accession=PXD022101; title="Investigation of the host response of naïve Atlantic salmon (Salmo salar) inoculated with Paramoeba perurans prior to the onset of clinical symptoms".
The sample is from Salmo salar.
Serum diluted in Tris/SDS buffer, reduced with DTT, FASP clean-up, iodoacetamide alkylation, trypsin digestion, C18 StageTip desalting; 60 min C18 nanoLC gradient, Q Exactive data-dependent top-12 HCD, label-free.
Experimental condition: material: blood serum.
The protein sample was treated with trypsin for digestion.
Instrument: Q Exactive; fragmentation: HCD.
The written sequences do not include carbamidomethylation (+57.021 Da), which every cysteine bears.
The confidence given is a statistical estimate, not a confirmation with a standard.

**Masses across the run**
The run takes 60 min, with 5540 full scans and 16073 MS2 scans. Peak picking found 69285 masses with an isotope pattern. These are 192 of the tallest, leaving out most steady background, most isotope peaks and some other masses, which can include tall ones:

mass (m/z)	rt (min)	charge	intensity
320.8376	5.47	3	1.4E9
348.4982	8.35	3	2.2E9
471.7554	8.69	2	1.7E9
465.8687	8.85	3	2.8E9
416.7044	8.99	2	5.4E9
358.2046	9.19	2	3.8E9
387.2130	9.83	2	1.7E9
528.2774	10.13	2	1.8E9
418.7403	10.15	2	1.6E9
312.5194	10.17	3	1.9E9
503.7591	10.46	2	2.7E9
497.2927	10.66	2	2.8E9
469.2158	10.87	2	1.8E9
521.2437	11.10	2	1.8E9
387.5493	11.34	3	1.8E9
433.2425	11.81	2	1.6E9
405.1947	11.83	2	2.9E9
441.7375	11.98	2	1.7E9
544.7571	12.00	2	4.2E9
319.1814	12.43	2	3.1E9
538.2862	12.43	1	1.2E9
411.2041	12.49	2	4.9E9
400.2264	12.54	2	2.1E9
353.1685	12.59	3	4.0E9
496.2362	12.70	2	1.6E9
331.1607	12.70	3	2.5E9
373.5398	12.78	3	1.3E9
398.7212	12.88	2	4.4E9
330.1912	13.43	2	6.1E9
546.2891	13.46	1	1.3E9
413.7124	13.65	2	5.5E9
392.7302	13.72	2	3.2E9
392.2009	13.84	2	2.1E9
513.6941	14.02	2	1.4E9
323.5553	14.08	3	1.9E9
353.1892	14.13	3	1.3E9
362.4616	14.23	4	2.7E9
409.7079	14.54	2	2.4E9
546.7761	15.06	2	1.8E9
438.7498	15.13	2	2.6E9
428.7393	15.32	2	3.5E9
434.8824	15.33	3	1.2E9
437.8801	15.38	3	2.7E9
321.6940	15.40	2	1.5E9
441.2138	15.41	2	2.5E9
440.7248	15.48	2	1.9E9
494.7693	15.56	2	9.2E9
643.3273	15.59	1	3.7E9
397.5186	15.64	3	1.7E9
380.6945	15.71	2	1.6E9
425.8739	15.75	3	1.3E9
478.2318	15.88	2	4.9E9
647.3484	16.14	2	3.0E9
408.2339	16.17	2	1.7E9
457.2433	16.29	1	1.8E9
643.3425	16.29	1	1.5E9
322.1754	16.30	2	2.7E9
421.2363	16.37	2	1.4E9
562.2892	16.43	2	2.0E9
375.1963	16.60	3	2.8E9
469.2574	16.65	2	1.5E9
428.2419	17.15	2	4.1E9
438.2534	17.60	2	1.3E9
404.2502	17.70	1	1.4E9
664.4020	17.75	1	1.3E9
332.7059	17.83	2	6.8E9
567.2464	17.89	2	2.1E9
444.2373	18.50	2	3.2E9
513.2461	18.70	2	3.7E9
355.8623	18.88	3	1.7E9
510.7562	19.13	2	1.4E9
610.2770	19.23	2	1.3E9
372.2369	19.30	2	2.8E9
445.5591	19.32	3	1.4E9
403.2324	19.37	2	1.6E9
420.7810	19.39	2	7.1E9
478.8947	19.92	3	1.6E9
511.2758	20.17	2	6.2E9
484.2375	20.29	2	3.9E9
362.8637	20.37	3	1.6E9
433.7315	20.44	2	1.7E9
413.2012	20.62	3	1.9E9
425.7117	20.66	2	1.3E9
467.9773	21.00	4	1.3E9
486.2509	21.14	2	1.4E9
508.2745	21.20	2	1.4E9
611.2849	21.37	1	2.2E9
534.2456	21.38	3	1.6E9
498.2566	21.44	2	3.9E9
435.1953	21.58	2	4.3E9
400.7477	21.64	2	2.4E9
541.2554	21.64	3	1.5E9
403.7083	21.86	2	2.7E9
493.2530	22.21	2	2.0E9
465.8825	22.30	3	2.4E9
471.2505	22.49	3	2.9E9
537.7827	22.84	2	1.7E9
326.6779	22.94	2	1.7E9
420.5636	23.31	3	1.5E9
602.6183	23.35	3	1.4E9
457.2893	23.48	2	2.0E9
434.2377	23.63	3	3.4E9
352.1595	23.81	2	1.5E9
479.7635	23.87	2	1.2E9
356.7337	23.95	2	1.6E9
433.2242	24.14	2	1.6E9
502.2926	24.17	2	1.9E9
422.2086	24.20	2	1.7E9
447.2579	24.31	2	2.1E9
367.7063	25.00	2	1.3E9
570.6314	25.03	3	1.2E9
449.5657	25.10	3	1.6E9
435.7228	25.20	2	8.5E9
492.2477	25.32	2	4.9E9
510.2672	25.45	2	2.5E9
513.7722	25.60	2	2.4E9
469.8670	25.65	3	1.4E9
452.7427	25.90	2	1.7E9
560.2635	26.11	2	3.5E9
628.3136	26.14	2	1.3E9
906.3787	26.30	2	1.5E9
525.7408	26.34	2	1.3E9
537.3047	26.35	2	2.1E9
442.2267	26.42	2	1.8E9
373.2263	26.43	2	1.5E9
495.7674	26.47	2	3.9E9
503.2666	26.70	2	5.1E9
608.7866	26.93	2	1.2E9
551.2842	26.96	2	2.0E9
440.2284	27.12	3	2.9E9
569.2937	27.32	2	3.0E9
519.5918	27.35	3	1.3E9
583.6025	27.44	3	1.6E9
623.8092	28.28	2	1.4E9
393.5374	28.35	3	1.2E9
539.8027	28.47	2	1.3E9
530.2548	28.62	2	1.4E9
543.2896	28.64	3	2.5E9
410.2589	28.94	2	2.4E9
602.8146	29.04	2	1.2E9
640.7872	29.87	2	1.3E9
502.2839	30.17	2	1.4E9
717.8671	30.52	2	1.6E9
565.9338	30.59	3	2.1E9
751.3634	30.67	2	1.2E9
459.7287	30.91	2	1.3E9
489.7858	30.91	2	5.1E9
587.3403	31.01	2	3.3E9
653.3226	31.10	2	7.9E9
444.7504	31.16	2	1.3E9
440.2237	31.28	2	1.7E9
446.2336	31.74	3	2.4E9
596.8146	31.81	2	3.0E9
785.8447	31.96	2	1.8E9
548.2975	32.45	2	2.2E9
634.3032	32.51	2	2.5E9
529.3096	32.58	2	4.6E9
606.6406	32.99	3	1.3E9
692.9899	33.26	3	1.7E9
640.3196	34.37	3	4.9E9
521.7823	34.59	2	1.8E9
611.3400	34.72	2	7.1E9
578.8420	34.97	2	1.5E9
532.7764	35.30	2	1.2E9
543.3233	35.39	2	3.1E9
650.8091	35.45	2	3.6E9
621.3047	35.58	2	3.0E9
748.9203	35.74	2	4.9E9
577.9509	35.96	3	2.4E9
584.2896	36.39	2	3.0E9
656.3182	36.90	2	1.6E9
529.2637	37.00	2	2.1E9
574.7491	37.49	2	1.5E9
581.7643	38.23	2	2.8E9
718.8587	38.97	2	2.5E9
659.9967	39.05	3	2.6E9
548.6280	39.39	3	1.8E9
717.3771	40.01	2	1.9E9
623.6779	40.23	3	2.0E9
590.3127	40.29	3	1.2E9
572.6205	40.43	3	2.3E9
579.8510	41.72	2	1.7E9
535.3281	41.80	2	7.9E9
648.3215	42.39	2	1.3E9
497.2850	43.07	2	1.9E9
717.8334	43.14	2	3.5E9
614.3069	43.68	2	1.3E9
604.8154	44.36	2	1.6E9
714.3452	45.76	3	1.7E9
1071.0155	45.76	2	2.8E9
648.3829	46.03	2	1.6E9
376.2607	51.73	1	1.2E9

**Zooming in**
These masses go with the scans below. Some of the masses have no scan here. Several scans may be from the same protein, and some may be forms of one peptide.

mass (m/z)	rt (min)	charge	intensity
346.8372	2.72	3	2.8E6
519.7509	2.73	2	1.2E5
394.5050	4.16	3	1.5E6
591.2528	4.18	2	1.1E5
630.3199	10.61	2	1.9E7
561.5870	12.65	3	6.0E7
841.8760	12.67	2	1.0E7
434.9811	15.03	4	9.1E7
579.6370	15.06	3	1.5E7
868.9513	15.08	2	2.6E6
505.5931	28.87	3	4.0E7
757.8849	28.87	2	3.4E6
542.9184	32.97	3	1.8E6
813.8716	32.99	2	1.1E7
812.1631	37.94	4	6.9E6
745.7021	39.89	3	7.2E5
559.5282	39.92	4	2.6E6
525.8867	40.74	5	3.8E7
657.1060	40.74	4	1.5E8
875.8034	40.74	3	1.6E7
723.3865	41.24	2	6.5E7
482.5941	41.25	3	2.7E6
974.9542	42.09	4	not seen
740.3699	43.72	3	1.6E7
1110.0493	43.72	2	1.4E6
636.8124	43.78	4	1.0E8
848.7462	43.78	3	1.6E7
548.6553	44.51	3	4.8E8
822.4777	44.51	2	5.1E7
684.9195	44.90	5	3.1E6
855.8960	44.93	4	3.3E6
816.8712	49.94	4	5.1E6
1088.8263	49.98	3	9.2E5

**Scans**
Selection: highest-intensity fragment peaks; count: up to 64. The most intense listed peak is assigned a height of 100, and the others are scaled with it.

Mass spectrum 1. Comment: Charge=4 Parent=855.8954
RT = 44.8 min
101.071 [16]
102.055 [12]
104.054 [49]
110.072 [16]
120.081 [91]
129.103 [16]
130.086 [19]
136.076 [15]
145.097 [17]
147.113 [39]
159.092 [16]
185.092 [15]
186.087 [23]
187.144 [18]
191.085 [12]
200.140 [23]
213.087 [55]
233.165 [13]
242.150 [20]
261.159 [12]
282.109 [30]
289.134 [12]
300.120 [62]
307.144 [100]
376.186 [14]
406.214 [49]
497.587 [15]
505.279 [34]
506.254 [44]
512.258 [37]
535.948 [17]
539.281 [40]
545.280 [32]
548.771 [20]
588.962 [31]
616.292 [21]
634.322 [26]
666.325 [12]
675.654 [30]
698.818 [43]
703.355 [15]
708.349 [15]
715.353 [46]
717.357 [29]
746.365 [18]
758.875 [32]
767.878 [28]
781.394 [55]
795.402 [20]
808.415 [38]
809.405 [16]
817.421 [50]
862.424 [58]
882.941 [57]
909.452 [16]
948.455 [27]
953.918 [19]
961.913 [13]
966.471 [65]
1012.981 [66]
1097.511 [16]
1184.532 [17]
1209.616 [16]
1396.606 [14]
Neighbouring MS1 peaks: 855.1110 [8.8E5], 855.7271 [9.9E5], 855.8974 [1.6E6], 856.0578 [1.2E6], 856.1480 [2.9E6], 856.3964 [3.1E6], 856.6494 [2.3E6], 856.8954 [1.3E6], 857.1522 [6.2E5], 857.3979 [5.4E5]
Interpreted peaks: {"147.11": "y1", "307.14": "y2", "406.21": "y3", "505.28": "y4", "634.32": "y5", "781.39": "y6", "909.45": "y7", "966.47": "y8", "1097.51": "y9", "1184.53": "y10", "1396.61": "y12", "698.82": "y12²⁺", "616.29": "b5", "715.35": "b6", "862.42": "b7", "548.77": "b9²⁺", "1209.62": "b10", "717.36": "b12²⁺", "767.88": "b13²⁺", "512.26": "b13³⁺", "817.42": "b14²⁺", "545.28": "b14³⁺", "882.94": "b15²⁺", "588.96": "b15³⁺", "948.46": "b16²⁺", "1012.98": "b17²⁺", "675.65": "b17³⁺", "129.10": "y1-H2O", "130.09": "y1-NH3", "289.13": "y2-H2O", "708.35": "b12-H2O²⁺", "758.88": "b13-H2O²⁺", "808.42": "b14-H2O²⁺", "185.09": "internal PD-CO", "186.09": "internal GQ", "213.09": "internal PD", "282.11": "internal PDS-H2O", "300.12": "internal PDS", "376.19": "internal FEV", "101.07": "imm. Q", "102.06": "imm. E", "104.05": "imm. M", "110.07": "imm. H", "120.08": "imm. F"}
Top hit: RDVMNVFPHISHTVMMEPDSMGQFEVVCK
Posterior probability: 99%
From: ferroxidase (cp, A0A1S3KL83)

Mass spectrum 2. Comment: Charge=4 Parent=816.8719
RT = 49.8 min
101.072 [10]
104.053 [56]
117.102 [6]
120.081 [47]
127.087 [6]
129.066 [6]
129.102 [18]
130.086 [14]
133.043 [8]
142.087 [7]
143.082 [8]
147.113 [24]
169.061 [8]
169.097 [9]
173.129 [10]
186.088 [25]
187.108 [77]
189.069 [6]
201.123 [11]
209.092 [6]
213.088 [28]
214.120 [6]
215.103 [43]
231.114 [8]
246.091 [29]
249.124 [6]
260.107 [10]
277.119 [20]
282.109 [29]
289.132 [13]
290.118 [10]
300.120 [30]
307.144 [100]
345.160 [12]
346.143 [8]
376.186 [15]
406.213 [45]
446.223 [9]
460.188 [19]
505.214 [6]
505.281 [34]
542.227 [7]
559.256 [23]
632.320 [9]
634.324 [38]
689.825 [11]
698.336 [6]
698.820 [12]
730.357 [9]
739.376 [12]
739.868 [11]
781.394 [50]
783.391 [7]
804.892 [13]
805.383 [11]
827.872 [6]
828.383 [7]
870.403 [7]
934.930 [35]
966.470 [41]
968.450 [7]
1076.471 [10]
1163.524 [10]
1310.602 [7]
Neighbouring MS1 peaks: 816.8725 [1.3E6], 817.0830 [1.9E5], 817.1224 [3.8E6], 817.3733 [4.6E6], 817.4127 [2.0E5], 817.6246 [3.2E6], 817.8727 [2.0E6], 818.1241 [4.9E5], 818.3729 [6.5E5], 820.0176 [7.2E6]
Compared with scan 1, the neutral mass is about 156.09 Da lighter. Recurring here: scan 1's y1, y2, y3, y4, y5, y6, y8 and y12²⁺. Shifted by that mass, divided by the ion's charge: scan 1's b5 to 460.19 (b4 here), b6 to 559.26 (b5 here), b15²⁺ to 804.89 (b14²⁺ here), b16²⁺ to 870.40 (b15²⁺ here), b17²⁺ to 934.93 (b16²⁺ here).
Interpreted peaks: {"147.11": "y1", "307.14": "y2", "406.21": "y3", "505.28": "y4", "634.32": "y5", "781.39": "y6", "966.47": "y8", "698.82": "y12²⁺", "215.10": "b2", "346.14": "b3", "460.19": "b4", "559.26": "b5", "804.89": "b14²⁺", "870.40": "b15²⁺", "934.93": "b16²⁺", "129.10": "y1-H2O", "130.09": "y1-NH3", "289.13": "y2-H2O", "290.12": "y2-NH3", "446.22": "y7-H2O²⁺", "542.23": "b5-NH3", "730.36": "b13-H2O²⁺", "187.11": "a2", "173.13": "internal IS-CO", "186.09": "internal GQ", "189.07": "internal MG", "201.12": "internal IS", "213.09": "internal PD", "214.12": "internal NV", "246.09": "internal MN", "249.12": "internal FE-CO", "260.11": "internal VC", "277.12": "internal FE", "282.11": "internal PDS-H2O", "300.12": "internal PDS", "345.16": "internal VMN", "376.19": "internal FEV", "101.07": "imm. Q", "104.05": "imm. M", "120.08": "imm. F", "133.04": "imm. C(cam)"}
Top hit: DVMNVFPHISHTVMMEPDSMGQFEVVCK
Posterior probability: 99%
From: ferroxidase (cp, A0A1S3KL83)

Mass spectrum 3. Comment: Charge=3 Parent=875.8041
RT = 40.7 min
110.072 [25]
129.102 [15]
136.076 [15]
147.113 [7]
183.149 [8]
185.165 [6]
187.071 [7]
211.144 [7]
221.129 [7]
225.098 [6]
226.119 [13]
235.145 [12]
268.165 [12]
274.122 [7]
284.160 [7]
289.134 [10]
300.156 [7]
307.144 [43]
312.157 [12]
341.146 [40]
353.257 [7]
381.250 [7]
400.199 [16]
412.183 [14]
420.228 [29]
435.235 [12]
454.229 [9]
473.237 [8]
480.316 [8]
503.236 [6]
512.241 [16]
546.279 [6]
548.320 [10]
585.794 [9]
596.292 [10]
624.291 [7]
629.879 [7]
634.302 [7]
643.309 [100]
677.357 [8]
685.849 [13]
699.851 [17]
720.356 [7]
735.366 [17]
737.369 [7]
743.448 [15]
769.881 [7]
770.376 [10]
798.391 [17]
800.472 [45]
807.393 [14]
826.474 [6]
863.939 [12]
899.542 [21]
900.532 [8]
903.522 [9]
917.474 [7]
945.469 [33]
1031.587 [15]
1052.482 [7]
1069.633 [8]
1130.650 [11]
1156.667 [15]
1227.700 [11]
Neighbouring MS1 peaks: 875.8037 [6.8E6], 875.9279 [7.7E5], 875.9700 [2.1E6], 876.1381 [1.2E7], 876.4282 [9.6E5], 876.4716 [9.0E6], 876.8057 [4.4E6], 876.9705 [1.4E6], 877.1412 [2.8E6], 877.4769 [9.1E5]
Interpreted peaks: {"147.11": "y1", "307.14": "y2", "420.23": "y3", "743.45": "y6", "800.47": "y7", "899.54": "y8", "1069.63": "y10", "1156.67": "y11", "1227.70": "y12", "400.20": "b3", "624.29": "b5", "737.37": "b6", "945.47": "b8", "473.24": "b8²⁺", "585.79": "b10²⁺", "643.31": "b11²⁺", "699.85": "b12²⁺", "735.37": "b13²⁺", "807.39": "b15²⁺", "863.94": "b16²⁺", "129.10": "y1-H2O", "289.13": "y2-H2O", "634.30": "b11-H2O²⁺", "769.88": "b14-H2O²⁺", "770.38": "b14-NH3²⁺", "798.39": "b15-H2O²⁺", "235.15": "a2", "596.29": "a5", "917.47": "a8", "183.15": "internal PL-CO", "211.14": "internal PL", "225.10": "internal HS", "226.12": "internal PQ", "268.17": "internal GPL", "274.12": "internal IC", "300.16": "internal DIA", "341.15": "internal PQD", "381.25": "internal GPLI", "412.18": "internal APQD", "454.23": "internal PQDI", "110.07": "imm. H", "136.08": "imm. Y"}
Top hit: VYHSHLHAPQDIASGLVGPLIICK
Posterior probability: 99%
From: ferroxidase (cp, A0A1S3KL83)

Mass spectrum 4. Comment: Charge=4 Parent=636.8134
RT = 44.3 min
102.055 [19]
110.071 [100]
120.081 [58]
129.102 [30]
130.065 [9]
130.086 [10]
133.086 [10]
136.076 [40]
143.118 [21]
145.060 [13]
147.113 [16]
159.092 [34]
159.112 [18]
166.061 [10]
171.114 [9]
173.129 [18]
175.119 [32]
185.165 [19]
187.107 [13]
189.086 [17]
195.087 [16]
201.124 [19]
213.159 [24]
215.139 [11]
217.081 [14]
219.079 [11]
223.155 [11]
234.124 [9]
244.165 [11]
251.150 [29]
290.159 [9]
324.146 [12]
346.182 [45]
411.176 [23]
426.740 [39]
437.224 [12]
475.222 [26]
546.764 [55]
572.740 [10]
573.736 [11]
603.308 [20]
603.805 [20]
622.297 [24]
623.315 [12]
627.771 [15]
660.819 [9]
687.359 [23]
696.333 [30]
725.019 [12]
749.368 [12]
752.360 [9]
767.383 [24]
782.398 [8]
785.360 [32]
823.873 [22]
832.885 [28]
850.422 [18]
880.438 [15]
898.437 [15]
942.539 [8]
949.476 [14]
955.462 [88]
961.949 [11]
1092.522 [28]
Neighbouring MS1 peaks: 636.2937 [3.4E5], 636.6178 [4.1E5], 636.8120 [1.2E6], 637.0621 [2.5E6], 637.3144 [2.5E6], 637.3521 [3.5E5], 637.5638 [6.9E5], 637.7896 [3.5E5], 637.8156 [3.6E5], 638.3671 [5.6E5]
Interpreted peaks: {"175.12": "y1", "346.18": "y3", "475.22": "y4", "622.30": "y5", "785.36": "y6", "898.44": "y7", "955.46": "y8", "1092.52": "y9", "546.76": "y9²⁺", "603.31": "y10²⁺", "660.82": "y11²⁺", "696.33": "y12²⁺", "832.89": "y15²⁺", "187.11": "b2", "767.38": "b7", "880.44": "b17²⁺", "823.87": "y15-H2O²⁺", "749.37": "b7-H2O", "603.81": "b12-H2O²⁺", "159.11": "a2", "143.12": "internal GL-CO", "145.06": "internal SG", "171.11": "internal GL", "173.13": "internal LS-CO", "189.09": "internal SE-CO", "195.09": "internal HG", "201.12": "internal LS", "217.08": "internal SE", "223.16": "internal HL-CO", "251.15": "internal HL", "324.15": "internal WH", "411.18": "internal SWH", "102.06": "imm. E", "110.07": "imm. H", "120.08": "imm. F", "136.08": "imm. Y", "159.09": "imm. W"}
Top hit: VSWHLSGLGSEADIHGLYFEGNR
Posterior probability: 99%
From: ferroxidase (cp, A0A1S3KL83)

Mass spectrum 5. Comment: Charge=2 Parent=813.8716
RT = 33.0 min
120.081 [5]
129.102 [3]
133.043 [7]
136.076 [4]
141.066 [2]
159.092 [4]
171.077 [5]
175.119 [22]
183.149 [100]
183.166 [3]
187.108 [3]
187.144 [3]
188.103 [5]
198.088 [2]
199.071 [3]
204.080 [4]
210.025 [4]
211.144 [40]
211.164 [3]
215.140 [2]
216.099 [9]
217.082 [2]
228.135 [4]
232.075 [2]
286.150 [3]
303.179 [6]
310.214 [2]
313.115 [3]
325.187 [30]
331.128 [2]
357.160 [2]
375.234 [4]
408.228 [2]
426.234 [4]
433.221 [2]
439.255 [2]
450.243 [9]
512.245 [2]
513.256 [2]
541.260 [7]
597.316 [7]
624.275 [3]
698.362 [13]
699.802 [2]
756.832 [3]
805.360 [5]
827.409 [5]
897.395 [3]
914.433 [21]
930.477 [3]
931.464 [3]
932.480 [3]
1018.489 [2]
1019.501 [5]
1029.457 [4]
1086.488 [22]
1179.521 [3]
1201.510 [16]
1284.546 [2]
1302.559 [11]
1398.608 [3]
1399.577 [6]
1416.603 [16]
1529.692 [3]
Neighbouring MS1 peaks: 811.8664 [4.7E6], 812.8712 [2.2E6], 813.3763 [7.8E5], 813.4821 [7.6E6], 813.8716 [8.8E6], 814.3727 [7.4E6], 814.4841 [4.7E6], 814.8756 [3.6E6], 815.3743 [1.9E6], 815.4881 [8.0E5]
Interpreted peaks: {"175.12": "y1", "303.18": "y2", "450.24": "y3", "597.32": "y4", "698.36": "y5", "827.41": "y6", "914.43": "y7", "1029.46": "y8", "1086.49": "y9", "1201.51": "y10", "1302.56": "y11", "1416.60": "y12", "1529.69": "y13", "211.14": "b2", "325.19": "b3", "426.23": "b4", "541.26": "b5", "286.15": "y2-NH3", "433.22": "y3-NH3", "1284.55": "y11-H2O", "1398.61": "y12-H2O", "1399.58": "y12-NH3", "699.80": "y12-H2O²⁺", "756.83": "y13-NH3²⁺", "408.23": "b4-H2O", "183.15": "a2", "805.36": "parent-NH3²⁺", "188.10": "internal NT-CO", "198.09": "internal NT-H2O", "199.07": "internal TD-H2O", "216.10": "internal NT", "217.08": "internal TD", "228.14": "internal LN", "313.12": "internal NTD-H2O", "331.13": "internal NTD", "120.08": "imm. F"}
Top hit: PLNTDGDSETFFQR
Posterior probability: 99%
From: ferroxidase (cp, A0A1S3KL83)

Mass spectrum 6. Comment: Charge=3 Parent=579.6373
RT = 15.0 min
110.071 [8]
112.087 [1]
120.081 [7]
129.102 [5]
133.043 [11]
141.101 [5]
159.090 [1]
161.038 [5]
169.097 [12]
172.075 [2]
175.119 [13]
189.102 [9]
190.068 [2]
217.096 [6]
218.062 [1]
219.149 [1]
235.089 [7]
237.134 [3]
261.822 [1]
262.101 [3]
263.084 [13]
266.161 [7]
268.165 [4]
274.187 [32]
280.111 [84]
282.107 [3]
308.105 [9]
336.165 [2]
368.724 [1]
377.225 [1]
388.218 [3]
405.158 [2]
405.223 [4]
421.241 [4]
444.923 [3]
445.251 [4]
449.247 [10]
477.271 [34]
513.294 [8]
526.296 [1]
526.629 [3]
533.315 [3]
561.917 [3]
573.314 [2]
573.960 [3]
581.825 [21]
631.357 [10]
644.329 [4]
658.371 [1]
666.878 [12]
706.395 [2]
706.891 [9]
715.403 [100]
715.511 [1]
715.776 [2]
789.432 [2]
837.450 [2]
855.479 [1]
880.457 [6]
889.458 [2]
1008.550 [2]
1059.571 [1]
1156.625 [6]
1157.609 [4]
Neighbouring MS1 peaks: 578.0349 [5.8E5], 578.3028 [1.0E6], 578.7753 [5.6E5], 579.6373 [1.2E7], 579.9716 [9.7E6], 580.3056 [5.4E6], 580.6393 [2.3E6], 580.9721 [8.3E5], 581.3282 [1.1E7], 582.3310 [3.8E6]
Interpreted peaks: {"175.12": "y1", "274.19": "y2", "644.33": "y6", "449.25": "y8²⁺", "513.29": "y9²⁺", "581.83": "y10²⁺", "631.36": "y11²⁺", "666.88": "y12²⁺", "444.92": "y12³⁺", "715.40": "y13²⁺", "477.27": "y13³⁺", "526.30": "y14³⁺", "308.11": "b2", "405.16": "b3", "880.46": "y8-NH3", "1008.55": "y9-NH3", "573.31": "y10-NH3²⁺", "706.40": "y13-H2O²⁺", "706.89": "y13-NH3²⁺", "133.04": "a1", "280.11": "a2", "573.96": "parent-NH3³⁺", "141.10": "internal PA-CO", "169.10": "internal PA", "237.13": "internal VH", "266.16": "internal HK", "268.17": "internal PAV", "405.22": "internal PAVH", "533.32": "internal PAVHK", "110.07": "imm. H", "112.09": "imm. R-NH3", "120.08": "imm. F", "526.63": "y14³⁺ isotope"}
Top hit: CFPAVHKPRPSGEVR
Posterior probability: 99%
From: ferroxidase (cp, A0A1S3KL83)

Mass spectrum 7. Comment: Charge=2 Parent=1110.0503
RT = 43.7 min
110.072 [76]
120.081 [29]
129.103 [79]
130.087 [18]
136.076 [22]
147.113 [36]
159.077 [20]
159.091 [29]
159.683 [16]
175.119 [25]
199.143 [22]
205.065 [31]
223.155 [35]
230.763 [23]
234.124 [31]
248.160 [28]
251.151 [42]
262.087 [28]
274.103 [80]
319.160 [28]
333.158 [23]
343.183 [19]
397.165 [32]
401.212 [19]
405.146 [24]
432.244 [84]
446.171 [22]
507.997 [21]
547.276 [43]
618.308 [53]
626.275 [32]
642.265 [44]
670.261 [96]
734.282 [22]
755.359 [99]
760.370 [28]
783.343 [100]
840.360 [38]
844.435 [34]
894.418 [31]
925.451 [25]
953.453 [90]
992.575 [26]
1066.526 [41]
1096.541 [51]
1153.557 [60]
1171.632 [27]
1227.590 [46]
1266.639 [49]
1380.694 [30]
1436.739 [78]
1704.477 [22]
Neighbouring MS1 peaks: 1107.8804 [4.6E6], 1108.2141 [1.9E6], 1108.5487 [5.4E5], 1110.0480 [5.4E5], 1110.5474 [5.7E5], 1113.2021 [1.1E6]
Interpreted peaks: {"147.11": "y1", "319.16": "y3", "432.24": "y4", "547.28": "y5", "618.31": "y6", "755.36": "y7", "1096.54": "y10", "1153.56": "y11", "1266.64": "y12", "1436.74": "y14", "159.08": "b2", "274.10": "b3", "405.15": "b4", "670.26": "b6", "783.34": "b7", "840.36": "b8", "953.45": "b9", "1066.53": "b10", "894.42": "b17²⁺", "129.10": "y1-H2O", "130.09": "y1-NH3", "642.27": "a6", "925.45": "a9", "223.16": "internal HL-CO", "251.15": "internal HL", "397.17": "internal MQH", "446.17": "internal ADMQ", "110.07": "imm. H"}
Top hit: SADMQHLGILGPMIHADIGDK
Posterior probability: 99%
From: ferroxidase (cp, A0A1S3KL83)

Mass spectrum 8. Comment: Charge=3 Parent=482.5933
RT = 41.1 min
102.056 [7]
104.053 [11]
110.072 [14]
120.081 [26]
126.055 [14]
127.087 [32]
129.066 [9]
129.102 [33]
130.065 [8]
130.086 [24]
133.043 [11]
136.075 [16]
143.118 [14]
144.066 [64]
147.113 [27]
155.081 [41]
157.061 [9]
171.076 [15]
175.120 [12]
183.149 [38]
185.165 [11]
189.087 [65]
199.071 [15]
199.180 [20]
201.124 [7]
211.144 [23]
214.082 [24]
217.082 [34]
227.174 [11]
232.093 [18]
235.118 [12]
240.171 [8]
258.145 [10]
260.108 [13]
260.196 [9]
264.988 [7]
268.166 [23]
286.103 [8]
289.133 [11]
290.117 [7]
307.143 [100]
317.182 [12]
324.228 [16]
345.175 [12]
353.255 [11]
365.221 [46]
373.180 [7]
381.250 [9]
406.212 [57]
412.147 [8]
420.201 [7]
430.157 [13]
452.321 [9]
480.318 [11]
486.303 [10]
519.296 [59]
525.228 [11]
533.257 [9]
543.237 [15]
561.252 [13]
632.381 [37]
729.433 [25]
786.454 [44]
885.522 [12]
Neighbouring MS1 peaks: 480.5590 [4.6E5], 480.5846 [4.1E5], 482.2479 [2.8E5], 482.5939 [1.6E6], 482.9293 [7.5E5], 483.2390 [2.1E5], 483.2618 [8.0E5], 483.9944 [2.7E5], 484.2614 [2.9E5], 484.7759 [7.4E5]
Interpreted peaks: {"147.11": "y1", "307.14": "y2", "406.21": "y3", "519.30": "y4", "632.38": "y5", "729.43": "y6", "365.22": "y6²⁺", "786.45": "y7", "885.52": "y8", "217.08": "b2", "561.25": "b6", "129.10": "y1-H2O", "130.09": "y1-NH3", "289.13": "y2-H2O", "290.12": "y2-NH3", "199.07": "b2-H2O", "286.10": "b3-H2O", "430.16": "b5-H2O", "543.24": "b6-H2O", "189.09": "a2", "533.26": "a6", "127.09": "internal GP-CO", "155.08": "internal GP", "183.15": "internal PL-CO", "199.18": "internal LL-CO", "211.14": "internal PL", "214.08": "internal SSG-H2O", "227.17": "internal LL", "232.09": "internal SSG", "258.15": "internal SGL", "260.11": "internal VC", "268.17": "internal GPL", "324.23": "internal PLL", "345.18": "internal SSGL", "381.25": "internal GPLL", "133.04": "imm. C(cam)"}
Top hit: DTSSGLVGPLLVCK
Posterior probability: 99%
From: ferroxidase (cp, A0A1S3KL83)

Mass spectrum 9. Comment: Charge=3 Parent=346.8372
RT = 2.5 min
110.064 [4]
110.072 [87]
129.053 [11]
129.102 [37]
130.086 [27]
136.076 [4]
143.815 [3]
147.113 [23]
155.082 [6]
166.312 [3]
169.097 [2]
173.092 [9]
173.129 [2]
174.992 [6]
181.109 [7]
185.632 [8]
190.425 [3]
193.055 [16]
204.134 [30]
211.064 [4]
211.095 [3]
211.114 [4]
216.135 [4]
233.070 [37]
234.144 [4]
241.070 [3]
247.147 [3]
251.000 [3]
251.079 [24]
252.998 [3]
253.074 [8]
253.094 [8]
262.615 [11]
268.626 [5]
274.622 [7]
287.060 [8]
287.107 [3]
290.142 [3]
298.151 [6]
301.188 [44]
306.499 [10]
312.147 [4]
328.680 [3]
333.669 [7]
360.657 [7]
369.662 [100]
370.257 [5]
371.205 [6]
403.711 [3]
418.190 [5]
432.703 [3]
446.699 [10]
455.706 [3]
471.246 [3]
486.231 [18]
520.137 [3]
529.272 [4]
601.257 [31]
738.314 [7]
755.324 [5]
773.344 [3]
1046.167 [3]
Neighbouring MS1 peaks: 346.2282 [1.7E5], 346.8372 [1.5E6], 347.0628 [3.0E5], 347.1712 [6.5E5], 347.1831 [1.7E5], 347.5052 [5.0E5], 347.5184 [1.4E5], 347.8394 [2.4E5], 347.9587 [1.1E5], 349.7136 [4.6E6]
Interpreted peaks: {"147.11": "y1", "204.13": "y2", "301.19": "y3", "253.09": "b2", "262.62": "b4²⁺", "312.15": "b5²⁺", "738.31": "b6", "369.66": "b6²⁺", "418.19": "b7²⁺", "446.70": "b8²⁺", "129.10": "y1-H2O", "130.09": "y1-NH3", "360.66": "b6-H2O²⁺", "155.08": "internal PG", "371.21": "internal DRV", "486.23": "internal DDRV", "110.07": "imm. H"}
Top hit: HDDRVDPGK
Posterior probability: 99%
From: ferroxidase (cp, A0A1S3KL83)

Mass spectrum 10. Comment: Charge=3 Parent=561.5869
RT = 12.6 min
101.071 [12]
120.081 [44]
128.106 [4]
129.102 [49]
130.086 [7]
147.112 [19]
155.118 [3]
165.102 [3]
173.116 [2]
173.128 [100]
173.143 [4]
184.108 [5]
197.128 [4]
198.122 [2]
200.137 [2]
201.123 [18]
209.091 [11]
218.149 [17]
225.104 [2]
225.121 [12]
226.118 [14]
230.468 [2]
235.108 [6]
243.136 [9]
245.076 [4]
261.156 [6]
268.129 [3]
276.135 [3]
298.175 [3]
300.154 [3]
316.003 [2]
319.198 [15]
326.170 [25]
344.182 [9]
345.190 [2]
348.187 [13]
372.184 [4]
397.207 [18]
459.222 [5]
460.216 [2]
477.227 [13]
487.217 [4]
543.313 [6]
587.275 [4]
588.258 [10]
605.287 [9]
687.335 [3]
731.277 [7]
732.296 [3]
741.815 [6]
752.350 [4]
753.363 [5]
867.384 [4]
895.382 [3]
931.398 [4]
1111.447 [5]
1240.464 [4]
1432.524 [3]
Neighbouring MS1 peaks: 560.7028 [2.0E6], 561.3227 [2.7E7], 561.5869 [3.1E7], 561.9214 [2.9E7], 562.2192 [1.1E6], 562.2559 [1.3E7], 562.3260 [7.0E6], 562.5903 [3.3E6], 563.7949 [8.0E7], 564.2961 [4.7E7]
Interpreted peaks: {"147.11": "y1", "261.16": "y2", "348.19": "y3", "477.23": "y4", "605.29": "y5", "752.35": "y6", "867.38": "y7", "1111.45": "y9", "741.82": "y12²⁺", "201.12": "b2", "687.34": "b6", "931.40": "b8", "129.10": "y1-H2O", "130.09": "y1-NH3", "459.22": "y4-H2O", "587.28": "y5-H2O", "588.26": "y5-NH3", "173.13": "a2", "245.08": "internal ED", "276.14": "internal FQ", "372.18": "internal NKE", "487.22": "internal NKED", "101.07": "imm. Q", "120.08": "imm. F"}
Top hit: TVNKEDEDFQESNK
Posterior probability: 99%
From: ferroxidase (cp, A0A1S3KL83)

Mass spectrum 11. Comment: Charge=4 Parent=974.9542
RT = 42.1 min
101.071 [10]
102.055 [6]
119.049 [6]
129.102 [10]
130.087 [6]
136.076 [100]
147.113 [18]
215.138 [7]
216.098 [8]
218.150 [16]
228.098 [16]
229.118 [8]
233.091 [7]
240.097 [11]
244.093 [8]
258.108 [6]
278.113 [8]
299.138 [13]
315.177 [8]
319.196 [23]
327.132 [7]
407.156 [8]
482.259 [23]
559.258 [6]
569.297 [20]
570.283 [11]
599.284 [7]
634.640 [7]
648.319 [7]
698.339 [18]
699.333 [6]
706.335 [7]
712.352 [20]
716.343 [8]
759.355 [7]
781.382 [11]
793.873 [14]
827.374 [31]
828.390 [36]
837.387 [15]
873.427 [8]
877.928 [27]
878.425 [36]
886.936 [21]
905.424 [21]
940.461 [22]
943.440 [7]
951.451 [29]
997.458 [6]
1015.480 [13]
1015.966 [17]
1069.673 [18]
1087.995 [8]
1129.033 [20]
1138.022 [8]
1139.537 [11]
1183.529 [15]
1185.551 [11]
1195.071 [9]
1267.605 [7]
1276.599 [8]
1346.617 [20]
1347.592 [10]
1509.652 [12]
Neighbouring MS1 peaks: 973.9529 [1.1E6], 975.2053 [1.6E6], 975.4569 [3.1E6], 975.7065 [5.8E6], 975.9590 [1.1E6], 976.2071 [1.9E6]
Interpreted peaks: {"147.11": "y1", "218.15": "y2", "319.20": "y3", "482.26": "y4", "569.30": "y5", "698.34": "y6", "827.37": "y7", "940.46": "y8", "1183.53": "y10", "1346.62": "y11", "1509.65": "y12", "315.18": "b3", "905.42": "b8", "1139.54": "b10", "570.28": "b10²⁺", "648.32": "b12²⁺", "712.35": "b13²⁺", "793.87": "b14²⁺", "837.39": "b15²⁺", "886.94": "b16²⁺", "951.45": "b17²⁺", "634.64": "b17³⁺", "1015.48": "b18²⁺", "706.34": "b19³⁺", "1138.02": "b21²⁺", "943.44": "b25³⁺", "129.10": "y1-H2O", "130.09": "y1-NH3", "759.36": "b7-H2O", "828.39": "b15-H2O²⁺", "877.93": "b16-H2O²⁺", "878.43": "b16-NH3²⁺", "1129.03": "b21-H2O²⁺", "1185.55": "b22-H2O²⁺", "1267.61": "b23-NH3²⁺", "215.14": "internal TL", "216.10": "internal QS", "229.12": "internal VE", "240.10": "internal EQ-H2O", "244.09": "internal NE", "258.11": "internal EQ", "278.11": "internal YN", "299.14": "internal YY-CO", "327.13": "internal YY", "407.16": "internal YNE", "101.07": "imm. Q", "102.06": "imm. E", "136.08": "imm. Y"}
Top hit: ASRPFSMQPHGVQYSVEQSGTLYYNELEESYTAK
Posterior probability: 99%
From: ferroxidase (cp, A0A1S3KL83)

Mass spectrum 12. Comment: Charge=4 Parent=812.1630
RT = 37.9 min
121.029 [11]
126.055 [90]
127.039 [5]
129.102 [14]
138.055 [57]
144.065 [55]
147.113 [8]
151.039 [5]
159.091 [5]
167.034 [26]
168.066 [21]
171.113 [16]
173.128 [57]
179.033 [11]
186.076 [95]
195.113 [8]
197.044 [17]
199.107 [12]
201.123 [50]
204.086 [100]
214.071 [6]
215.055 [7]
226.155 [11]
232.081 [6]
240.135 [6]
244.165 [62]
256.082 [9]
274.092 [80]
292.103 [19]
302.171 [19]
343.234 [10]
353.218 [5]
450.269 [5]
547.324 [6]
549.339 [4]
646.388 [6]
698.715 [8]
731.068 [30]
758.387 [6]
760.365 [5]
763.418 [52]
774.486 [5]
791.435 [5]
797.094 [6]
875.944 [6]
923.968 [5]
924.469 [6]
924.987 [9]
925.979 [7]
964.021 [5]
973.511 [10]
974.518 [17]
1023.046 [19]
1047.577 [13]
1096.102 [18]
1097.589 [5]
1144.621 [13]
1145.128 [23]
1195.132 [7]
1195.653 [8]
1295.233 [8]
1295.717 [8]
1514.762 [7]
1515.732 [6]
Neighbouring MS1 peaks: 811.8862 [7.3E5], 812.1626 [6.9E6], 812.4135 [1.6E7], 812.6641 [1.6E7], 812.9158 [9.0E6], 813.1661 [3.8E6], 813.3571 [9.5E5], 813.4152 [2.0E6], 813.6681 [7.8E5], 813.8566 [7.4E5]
Interpreted peaks: none
Top hit: unassigned

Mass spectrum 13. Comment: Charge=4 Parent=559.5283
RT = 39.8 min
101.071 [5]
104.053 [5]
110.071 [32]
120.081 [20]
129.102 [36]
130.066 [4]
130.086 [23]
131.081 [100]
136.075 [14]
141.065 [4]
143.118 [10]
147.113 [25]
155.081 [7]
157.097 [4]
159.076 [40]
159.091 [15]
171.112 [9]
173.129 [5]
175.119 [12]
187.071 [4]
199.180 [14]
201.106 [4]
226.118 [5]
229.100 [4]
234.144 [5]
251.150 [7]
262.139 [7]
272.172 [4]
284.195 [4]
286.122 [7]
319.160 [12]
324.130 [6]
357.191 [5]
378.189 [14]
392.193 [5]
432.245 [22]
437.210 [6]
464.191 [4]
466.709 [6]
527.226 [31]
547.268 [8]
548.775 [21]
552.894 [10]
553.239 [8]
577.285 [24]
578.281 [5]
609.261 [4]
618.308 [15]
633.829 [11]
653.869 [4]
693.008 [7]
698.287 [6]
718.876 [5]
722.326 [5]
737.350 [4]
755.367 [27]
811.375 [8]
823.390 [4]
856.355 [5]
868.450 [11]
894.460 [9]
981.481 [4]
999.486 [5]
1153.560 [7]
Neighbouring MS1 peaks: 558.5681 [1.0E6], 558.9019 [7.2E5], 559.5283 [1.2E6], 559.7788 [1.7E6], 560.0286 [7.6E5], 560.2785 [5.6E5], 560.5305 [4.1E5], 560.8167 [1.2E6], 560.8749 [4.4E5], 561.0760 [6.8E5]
Compared with scan 7, the neutral mass is about 16.00 Da heavier. The peaks in common include that scan's b2, y1, y3, y4, y5, y6, y7 and y11. Shifted by that mass: scan 7's b8 to 856.36.
Interpreted peaks: {"147.11": "y1", "262.14": "y2", "319.16": "y3", "432.25": "y4", "547.27": "y5", "618.31": "y6", "755.37": "y7", "378.19": "y7²⁺", "868.45": "y8", "999.49": "y9", "548.78": "y10²⁺", "1153.56": "y11", "577.29": "y11²⁺", "633.83": "y12²⁺", "718.88": "y14²⁺", "693.01": "y19³⁺", "159.08": "b2", "856.36": "b8", "129.10": "y1-H2O", "130.09": "y1-NH3", "737.35": "y7-H2O", "981.48": "y9-H2O", "141.07": "b2-H2O", "131.08": "a2", "143.12": "internal LG-CO", "155.08": "internal GP", "171.11": "internal LG", "187.07": "internal AD", "201.11": "internal PM-CO", "229.10": "internal PM", "251.15": "internal HL", "284.20": "internal LGI", "286.12": "internal GPM", "324.13": "internal HAD", "437.21": "internal IHAD", "101.07": "imm. Q", "104.05": "imm. M", "110.07": "imm. H"}
Top hit: SADM[Oxidation]QHLGILGPMIHADIGDK
Posterior probability: 99%
From: ferroxidase (cp, A0A1S3KL83)

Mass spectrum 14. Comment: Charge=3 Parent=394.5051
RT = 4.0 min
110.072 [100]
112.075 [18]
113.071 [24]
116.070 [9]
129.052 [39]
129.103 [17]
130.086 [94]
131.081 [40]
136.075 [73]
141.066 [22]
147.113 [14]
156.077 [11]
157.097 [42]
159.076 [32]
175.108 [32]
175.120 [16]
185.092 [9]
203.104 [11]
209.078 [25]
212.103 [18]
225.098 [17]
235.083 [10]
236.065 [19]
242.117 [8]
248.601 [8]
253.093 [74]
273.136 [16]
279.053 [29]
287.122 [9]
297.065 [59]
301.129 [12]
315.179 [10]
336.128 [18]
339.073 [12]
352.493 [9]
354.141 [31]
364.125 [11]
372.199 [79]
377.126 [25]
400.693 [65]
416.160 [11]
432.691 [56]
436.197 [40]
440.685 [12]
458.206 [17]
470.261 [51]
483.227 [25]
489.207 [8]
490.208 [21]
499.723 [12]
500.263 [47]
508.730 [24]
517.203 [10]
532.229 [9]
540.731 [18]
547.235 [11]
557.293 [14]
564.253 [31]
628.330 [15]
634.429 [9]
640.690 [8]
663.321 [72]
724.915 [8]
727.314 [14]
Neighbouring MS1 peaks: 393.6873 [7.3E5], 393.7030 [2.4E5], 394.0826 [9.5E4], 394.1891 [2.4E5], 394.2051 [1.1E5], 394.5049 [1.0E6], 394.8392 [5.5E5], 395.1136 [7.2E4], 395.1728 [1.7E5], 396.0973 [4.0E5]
Interpreted peaks: {"175.12": "y1", "436.20": "y4", "564.25": "y5", "727.31": "y6", "432.69": "y7²⁺", "490.21": "y8²⁺", "540.73": "y9²⁺", "203.10": "b2", "315.18": "y3-CH4SO", "372.20": "y4-CH4SO", "547.24": "y5-NH3", "663.32": "y6-CH4SO", "400.69": "y7-CH4SO²⁺", "458.21": "y8-CH4SO²⁺", "508.73": "y9-CH4SO²⁺", "185.09": "b2-H2O", "175.11": "a2", "336.13": "internal TDH-H2O", "354.14": "internal TDH", "517.20": "internal TDHY", "110.07": "imm. H", "136.08": "imm. Y"}
Top hit: TTDHYQGGM[Oxidation]R
Posterior probability: 99%
From: ferroxidase (cp, A0A1S3KL83)

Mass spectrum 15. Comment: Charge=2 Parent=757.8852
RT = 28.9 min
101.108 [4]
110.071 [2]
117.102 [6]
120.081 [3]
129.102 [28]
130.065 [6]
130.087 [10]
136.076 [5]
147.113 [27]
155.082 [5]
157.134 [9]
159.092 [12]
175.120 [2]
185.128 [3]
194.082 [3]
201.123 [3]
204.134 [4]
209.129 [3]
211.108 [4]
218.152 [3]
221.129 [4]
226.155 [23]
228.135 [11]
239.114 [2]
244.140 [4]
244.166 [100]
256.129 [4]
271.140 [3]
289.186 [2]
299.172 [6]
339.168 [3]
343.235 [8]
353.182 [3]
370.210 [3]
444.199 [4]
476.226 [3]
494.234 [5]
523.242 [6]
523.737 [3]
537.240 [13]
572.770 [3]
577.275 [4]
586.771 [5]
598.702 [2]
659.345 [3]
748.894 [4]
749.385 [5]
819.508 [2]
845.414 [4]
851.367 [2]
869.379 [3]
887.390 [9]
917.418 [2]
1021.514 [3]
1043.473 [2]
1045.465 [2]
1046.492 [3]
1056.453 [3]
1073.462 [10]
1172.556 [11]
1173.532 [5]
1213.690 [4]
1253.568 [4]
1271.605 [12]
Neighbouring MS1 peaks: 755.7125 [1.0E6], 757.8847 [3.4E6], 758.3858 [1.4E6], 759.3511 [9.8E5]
Interpreted peaks: {"147.11": "y1", "244.17": "y2", "343.24": "y3", "155.08": "b2", "256.13": "b3", "494.23": "b5", "887.39": "b8", "444.20": "b8²⁺", "1073.46": "b9", "537.24": "b9²⁺", "586.77": "b10²⁺", "1271.61": "b11", "129.10": "y1-H2O", "130.09": "y1-NH3", "226.16": "y2-H2O", "370.21": "y6-H2O²⁺", "339.17": "b4-H2O", "476.23": "b5-H2O", "577.28": "b6-H2O", "869.38": "b8-H2O", "228.14": "a3", "239.11": "internal TH", "101.11": "imm. K", "110.07": "imm. H", "136.08": "imm. Y", "159.09": "imm. W"}
Top hit: PGTTHTYEWVVPK
Posterior probability: 99%
From: ferroxidase (cp, A0A1S3KL83)

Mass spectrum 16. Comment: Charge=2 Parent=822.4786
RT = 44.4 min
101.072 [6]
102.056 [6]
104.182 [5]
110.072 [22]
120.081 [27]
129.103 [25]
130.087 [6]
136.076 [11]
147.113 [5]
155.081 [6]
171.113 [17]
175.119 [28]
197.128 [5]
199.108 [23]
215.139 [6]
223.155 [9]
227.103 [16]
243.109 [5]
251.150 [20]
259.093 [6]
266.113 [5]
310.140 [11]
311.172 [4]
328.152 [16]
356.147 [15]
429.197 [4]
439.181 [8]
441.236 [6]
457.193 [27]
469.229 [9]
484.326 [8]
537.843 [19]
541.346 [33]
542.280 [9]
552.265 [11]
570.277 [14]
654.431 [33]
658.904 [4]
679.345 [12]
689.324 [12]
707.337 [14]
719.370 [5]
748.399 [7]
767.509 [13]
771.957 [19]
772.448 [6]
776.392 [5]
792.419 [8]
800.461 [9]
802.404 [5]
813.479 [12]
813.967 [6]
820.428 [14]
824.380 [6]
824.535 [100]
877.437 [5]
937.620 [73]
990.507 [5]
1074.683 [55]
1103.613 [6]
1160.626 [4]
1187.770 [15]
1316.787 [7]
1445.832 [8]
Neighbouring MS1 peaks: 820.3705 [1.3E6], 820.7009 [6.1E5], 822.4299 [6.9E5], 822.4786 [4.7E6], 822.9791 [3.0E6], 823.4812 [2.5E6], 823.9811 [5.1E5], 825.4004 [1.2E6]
Interpreted peaks: {"175.12": "y1", "484.33": "y4", "541.35": "y5", "654.43": "y6", "767.51": "y7", "824.54": "y8", "937.62": "y9", "1074.68": "y10", "537.84": "y10²⁺", "1187.77": "y11", "1316.79": "y12", "658.90": "y12²⁺", "1445.83": "y13", "771.96": "y14²⁺", "199.11": "b2", "328.15": "b3", "457.19": "b4", "570.28": "b5", "707.34": "b6", "820.43": "b7", "877.44": "b8", "990.51": "b9", "1103.61": "b10", "1160.63": "b11", "310.14": "b3-H2O", "439.18": "b4-H2O", "552.27": "b5-H2O", "689.32": "b6-H2O", "802.40": "b7-H2O", "171.11": "a2", "429.20": "a4", "542.28": "a5", "679.35": "a6", "813.48": "parent-H2O²⁺", "813.97": "parent-NH3²⁺", "155.08": "internal GP", "197.13": "internal PV", "223.16": "internal LH-CO", "227.10": "internal PE", "251.15": "internal LH", "259.09": "internal EE", "356.15": "internal PEE", "469.23": "internal PEEL", "719.37": "internal PEELHL", "102.06": "imm. E", "110.07": "imm. H"}
Top hit: TPEELHLGILGPVIR
Posterior probability: 99%
From: ferroxidase (cp, A0A1S3KL83)

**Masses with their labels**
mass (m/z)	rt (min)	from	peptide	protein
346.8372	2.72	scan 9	HDDRVDPGK	ferroxidase (A0A1S3KL83)
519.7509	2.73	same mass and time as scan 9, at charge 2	HDDRVDPGK	ferroxidase (A0A1S3KL83)
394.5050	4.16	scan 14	TTDHYQGGM[Oxidation]R	ferroxidase (A0A1S3KL83)
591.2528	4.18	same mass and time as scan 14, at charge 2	TTDHYQGGM[Oxidation]R	ferroxidase (A0A1S3KL83)
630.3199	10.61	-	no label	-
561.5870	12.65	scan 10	TVNKEDEDFQESNK	ferroxidase (A0A1S3KL83)
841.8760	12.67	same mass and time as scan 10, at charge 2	TVNKEDEDFQESNK	ferroxidase (A0A1S3KL83)
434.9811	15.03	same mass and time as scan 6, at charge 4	CFPAVHKPRPSGEVR	ferroxidase (A0A1S3KL83)
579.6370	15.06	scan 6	CFPAVHKPRPSGEVR	ferroxidase (A0A1S3KL83)
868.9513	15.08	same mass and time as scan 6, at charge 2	CFPAVHKPRPSGEVR	ferroxidase (A0A1S3KL83)
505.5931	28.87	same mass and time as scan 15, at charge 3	PGTTHTYEWVVPK	ferroxidase (A0A1S3KL83)
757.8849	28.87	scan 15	PGTTHTYEWVVPK	ferroxidase (A0A1S3KL83)
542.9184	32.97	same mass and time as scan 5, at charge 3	PLNTDGDSETFFQR	ferroxidase (A0A1S3KL83)
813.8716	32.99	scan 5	PLNTDGDSETFFQR	ferroxidase (A0A1S3KL83)
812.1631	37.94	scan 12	no label	-
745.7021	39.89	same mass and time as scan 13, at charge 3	SADM[Oxidation]QHLGILGPMIHADIGDK	ferroxidase (A0A1S3KL83)
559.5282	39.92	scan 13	SADM[Oxidation]QHLGILGPMIHADIGDK	ferroxidase (A0A1S3KL83)
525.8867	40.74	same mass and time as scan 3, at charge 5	VYHSHLHAPQDIASGLVGPLIICK	ferroxidase (A0A1S3KL83)
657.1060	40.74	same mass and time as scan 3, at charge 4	VYHSHLHAPQDIASGLVGPLIICK	ferroxidase (A0A1S3KL83)
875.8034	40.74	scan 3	VYHSHLHAPQDIASGLVGPLIICK	ferroxidase (A0A1S3KL83)
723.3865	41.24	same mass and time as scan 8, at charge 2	DTSSGLVGPLLVCK	ferroxidase (A0A1S3KL83)
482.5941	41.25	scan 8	DTSSGLVGPLLVCK	ferroxidase (A0A1S3KL83)
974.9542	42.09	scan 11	ASRPFSMQPHGVQYSVEQSGTLYYNELEESYTAK	ferroxidase (A0A1S3KL83)
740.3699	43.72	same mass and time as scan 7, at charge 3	SADMQHLGILGPMIHADIGDK	ferroxidase (A0A1S3KL83)
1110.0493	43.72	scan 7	SADMQHLGILGPMIHADIGDK	ferroxidase (A0A1S3KL83)
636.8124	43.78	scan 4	VSWHLSGLGSEADIHGLYFEGNR	ferroxidase (A0A1S3KL83)
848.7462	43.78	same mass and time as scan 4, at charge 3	VSWHLSGLGSEADIHGLYFEGNR	ferroxidase (A0A1S3KL83)
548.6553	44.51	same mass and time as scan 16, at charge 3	TPEELHLGILGPVIR	ferroxidase (A0A1S3KL83)
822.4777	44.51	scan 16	TPEELHLGILGPVIR	ferroxidase (A0A1S3KL83)
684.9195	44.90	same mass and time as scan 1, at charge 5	RDVMNVFPHISHTVMMEPDSMGQFEVVCK	ferroxidase (A0A1S3KL83)
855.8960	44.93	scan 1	RDVMNVFPHISHTVMMEPDSMGQFEVVCK	ferroxidase (A0A1S3KL83)
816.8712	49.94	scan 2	DVMNVFPHISHTVMMEPDSMGQFEVVCK	ferroxidase (A0A1S3KL83)
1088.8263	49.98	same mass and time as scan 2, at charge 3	DVMNVFPHISHTVMMEPDSMGQFEVVCK	ferroxidase (A0A1S3KL83)

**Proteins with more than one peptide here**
- Scans 1, 2, 3, 4, 5, 6, 7, 8, 9, 10, 11, 13, 14, 15 and 16: 14 peptides of ferroxidase (cp, A0A1S3KL83). These scans cover residues 148-156, 181-204, 401-415, 440-453, 482-496, 511-544, 566-578, 603-616, 660-673, 696-718, 726-764 and 853-873 of its 1122 residues.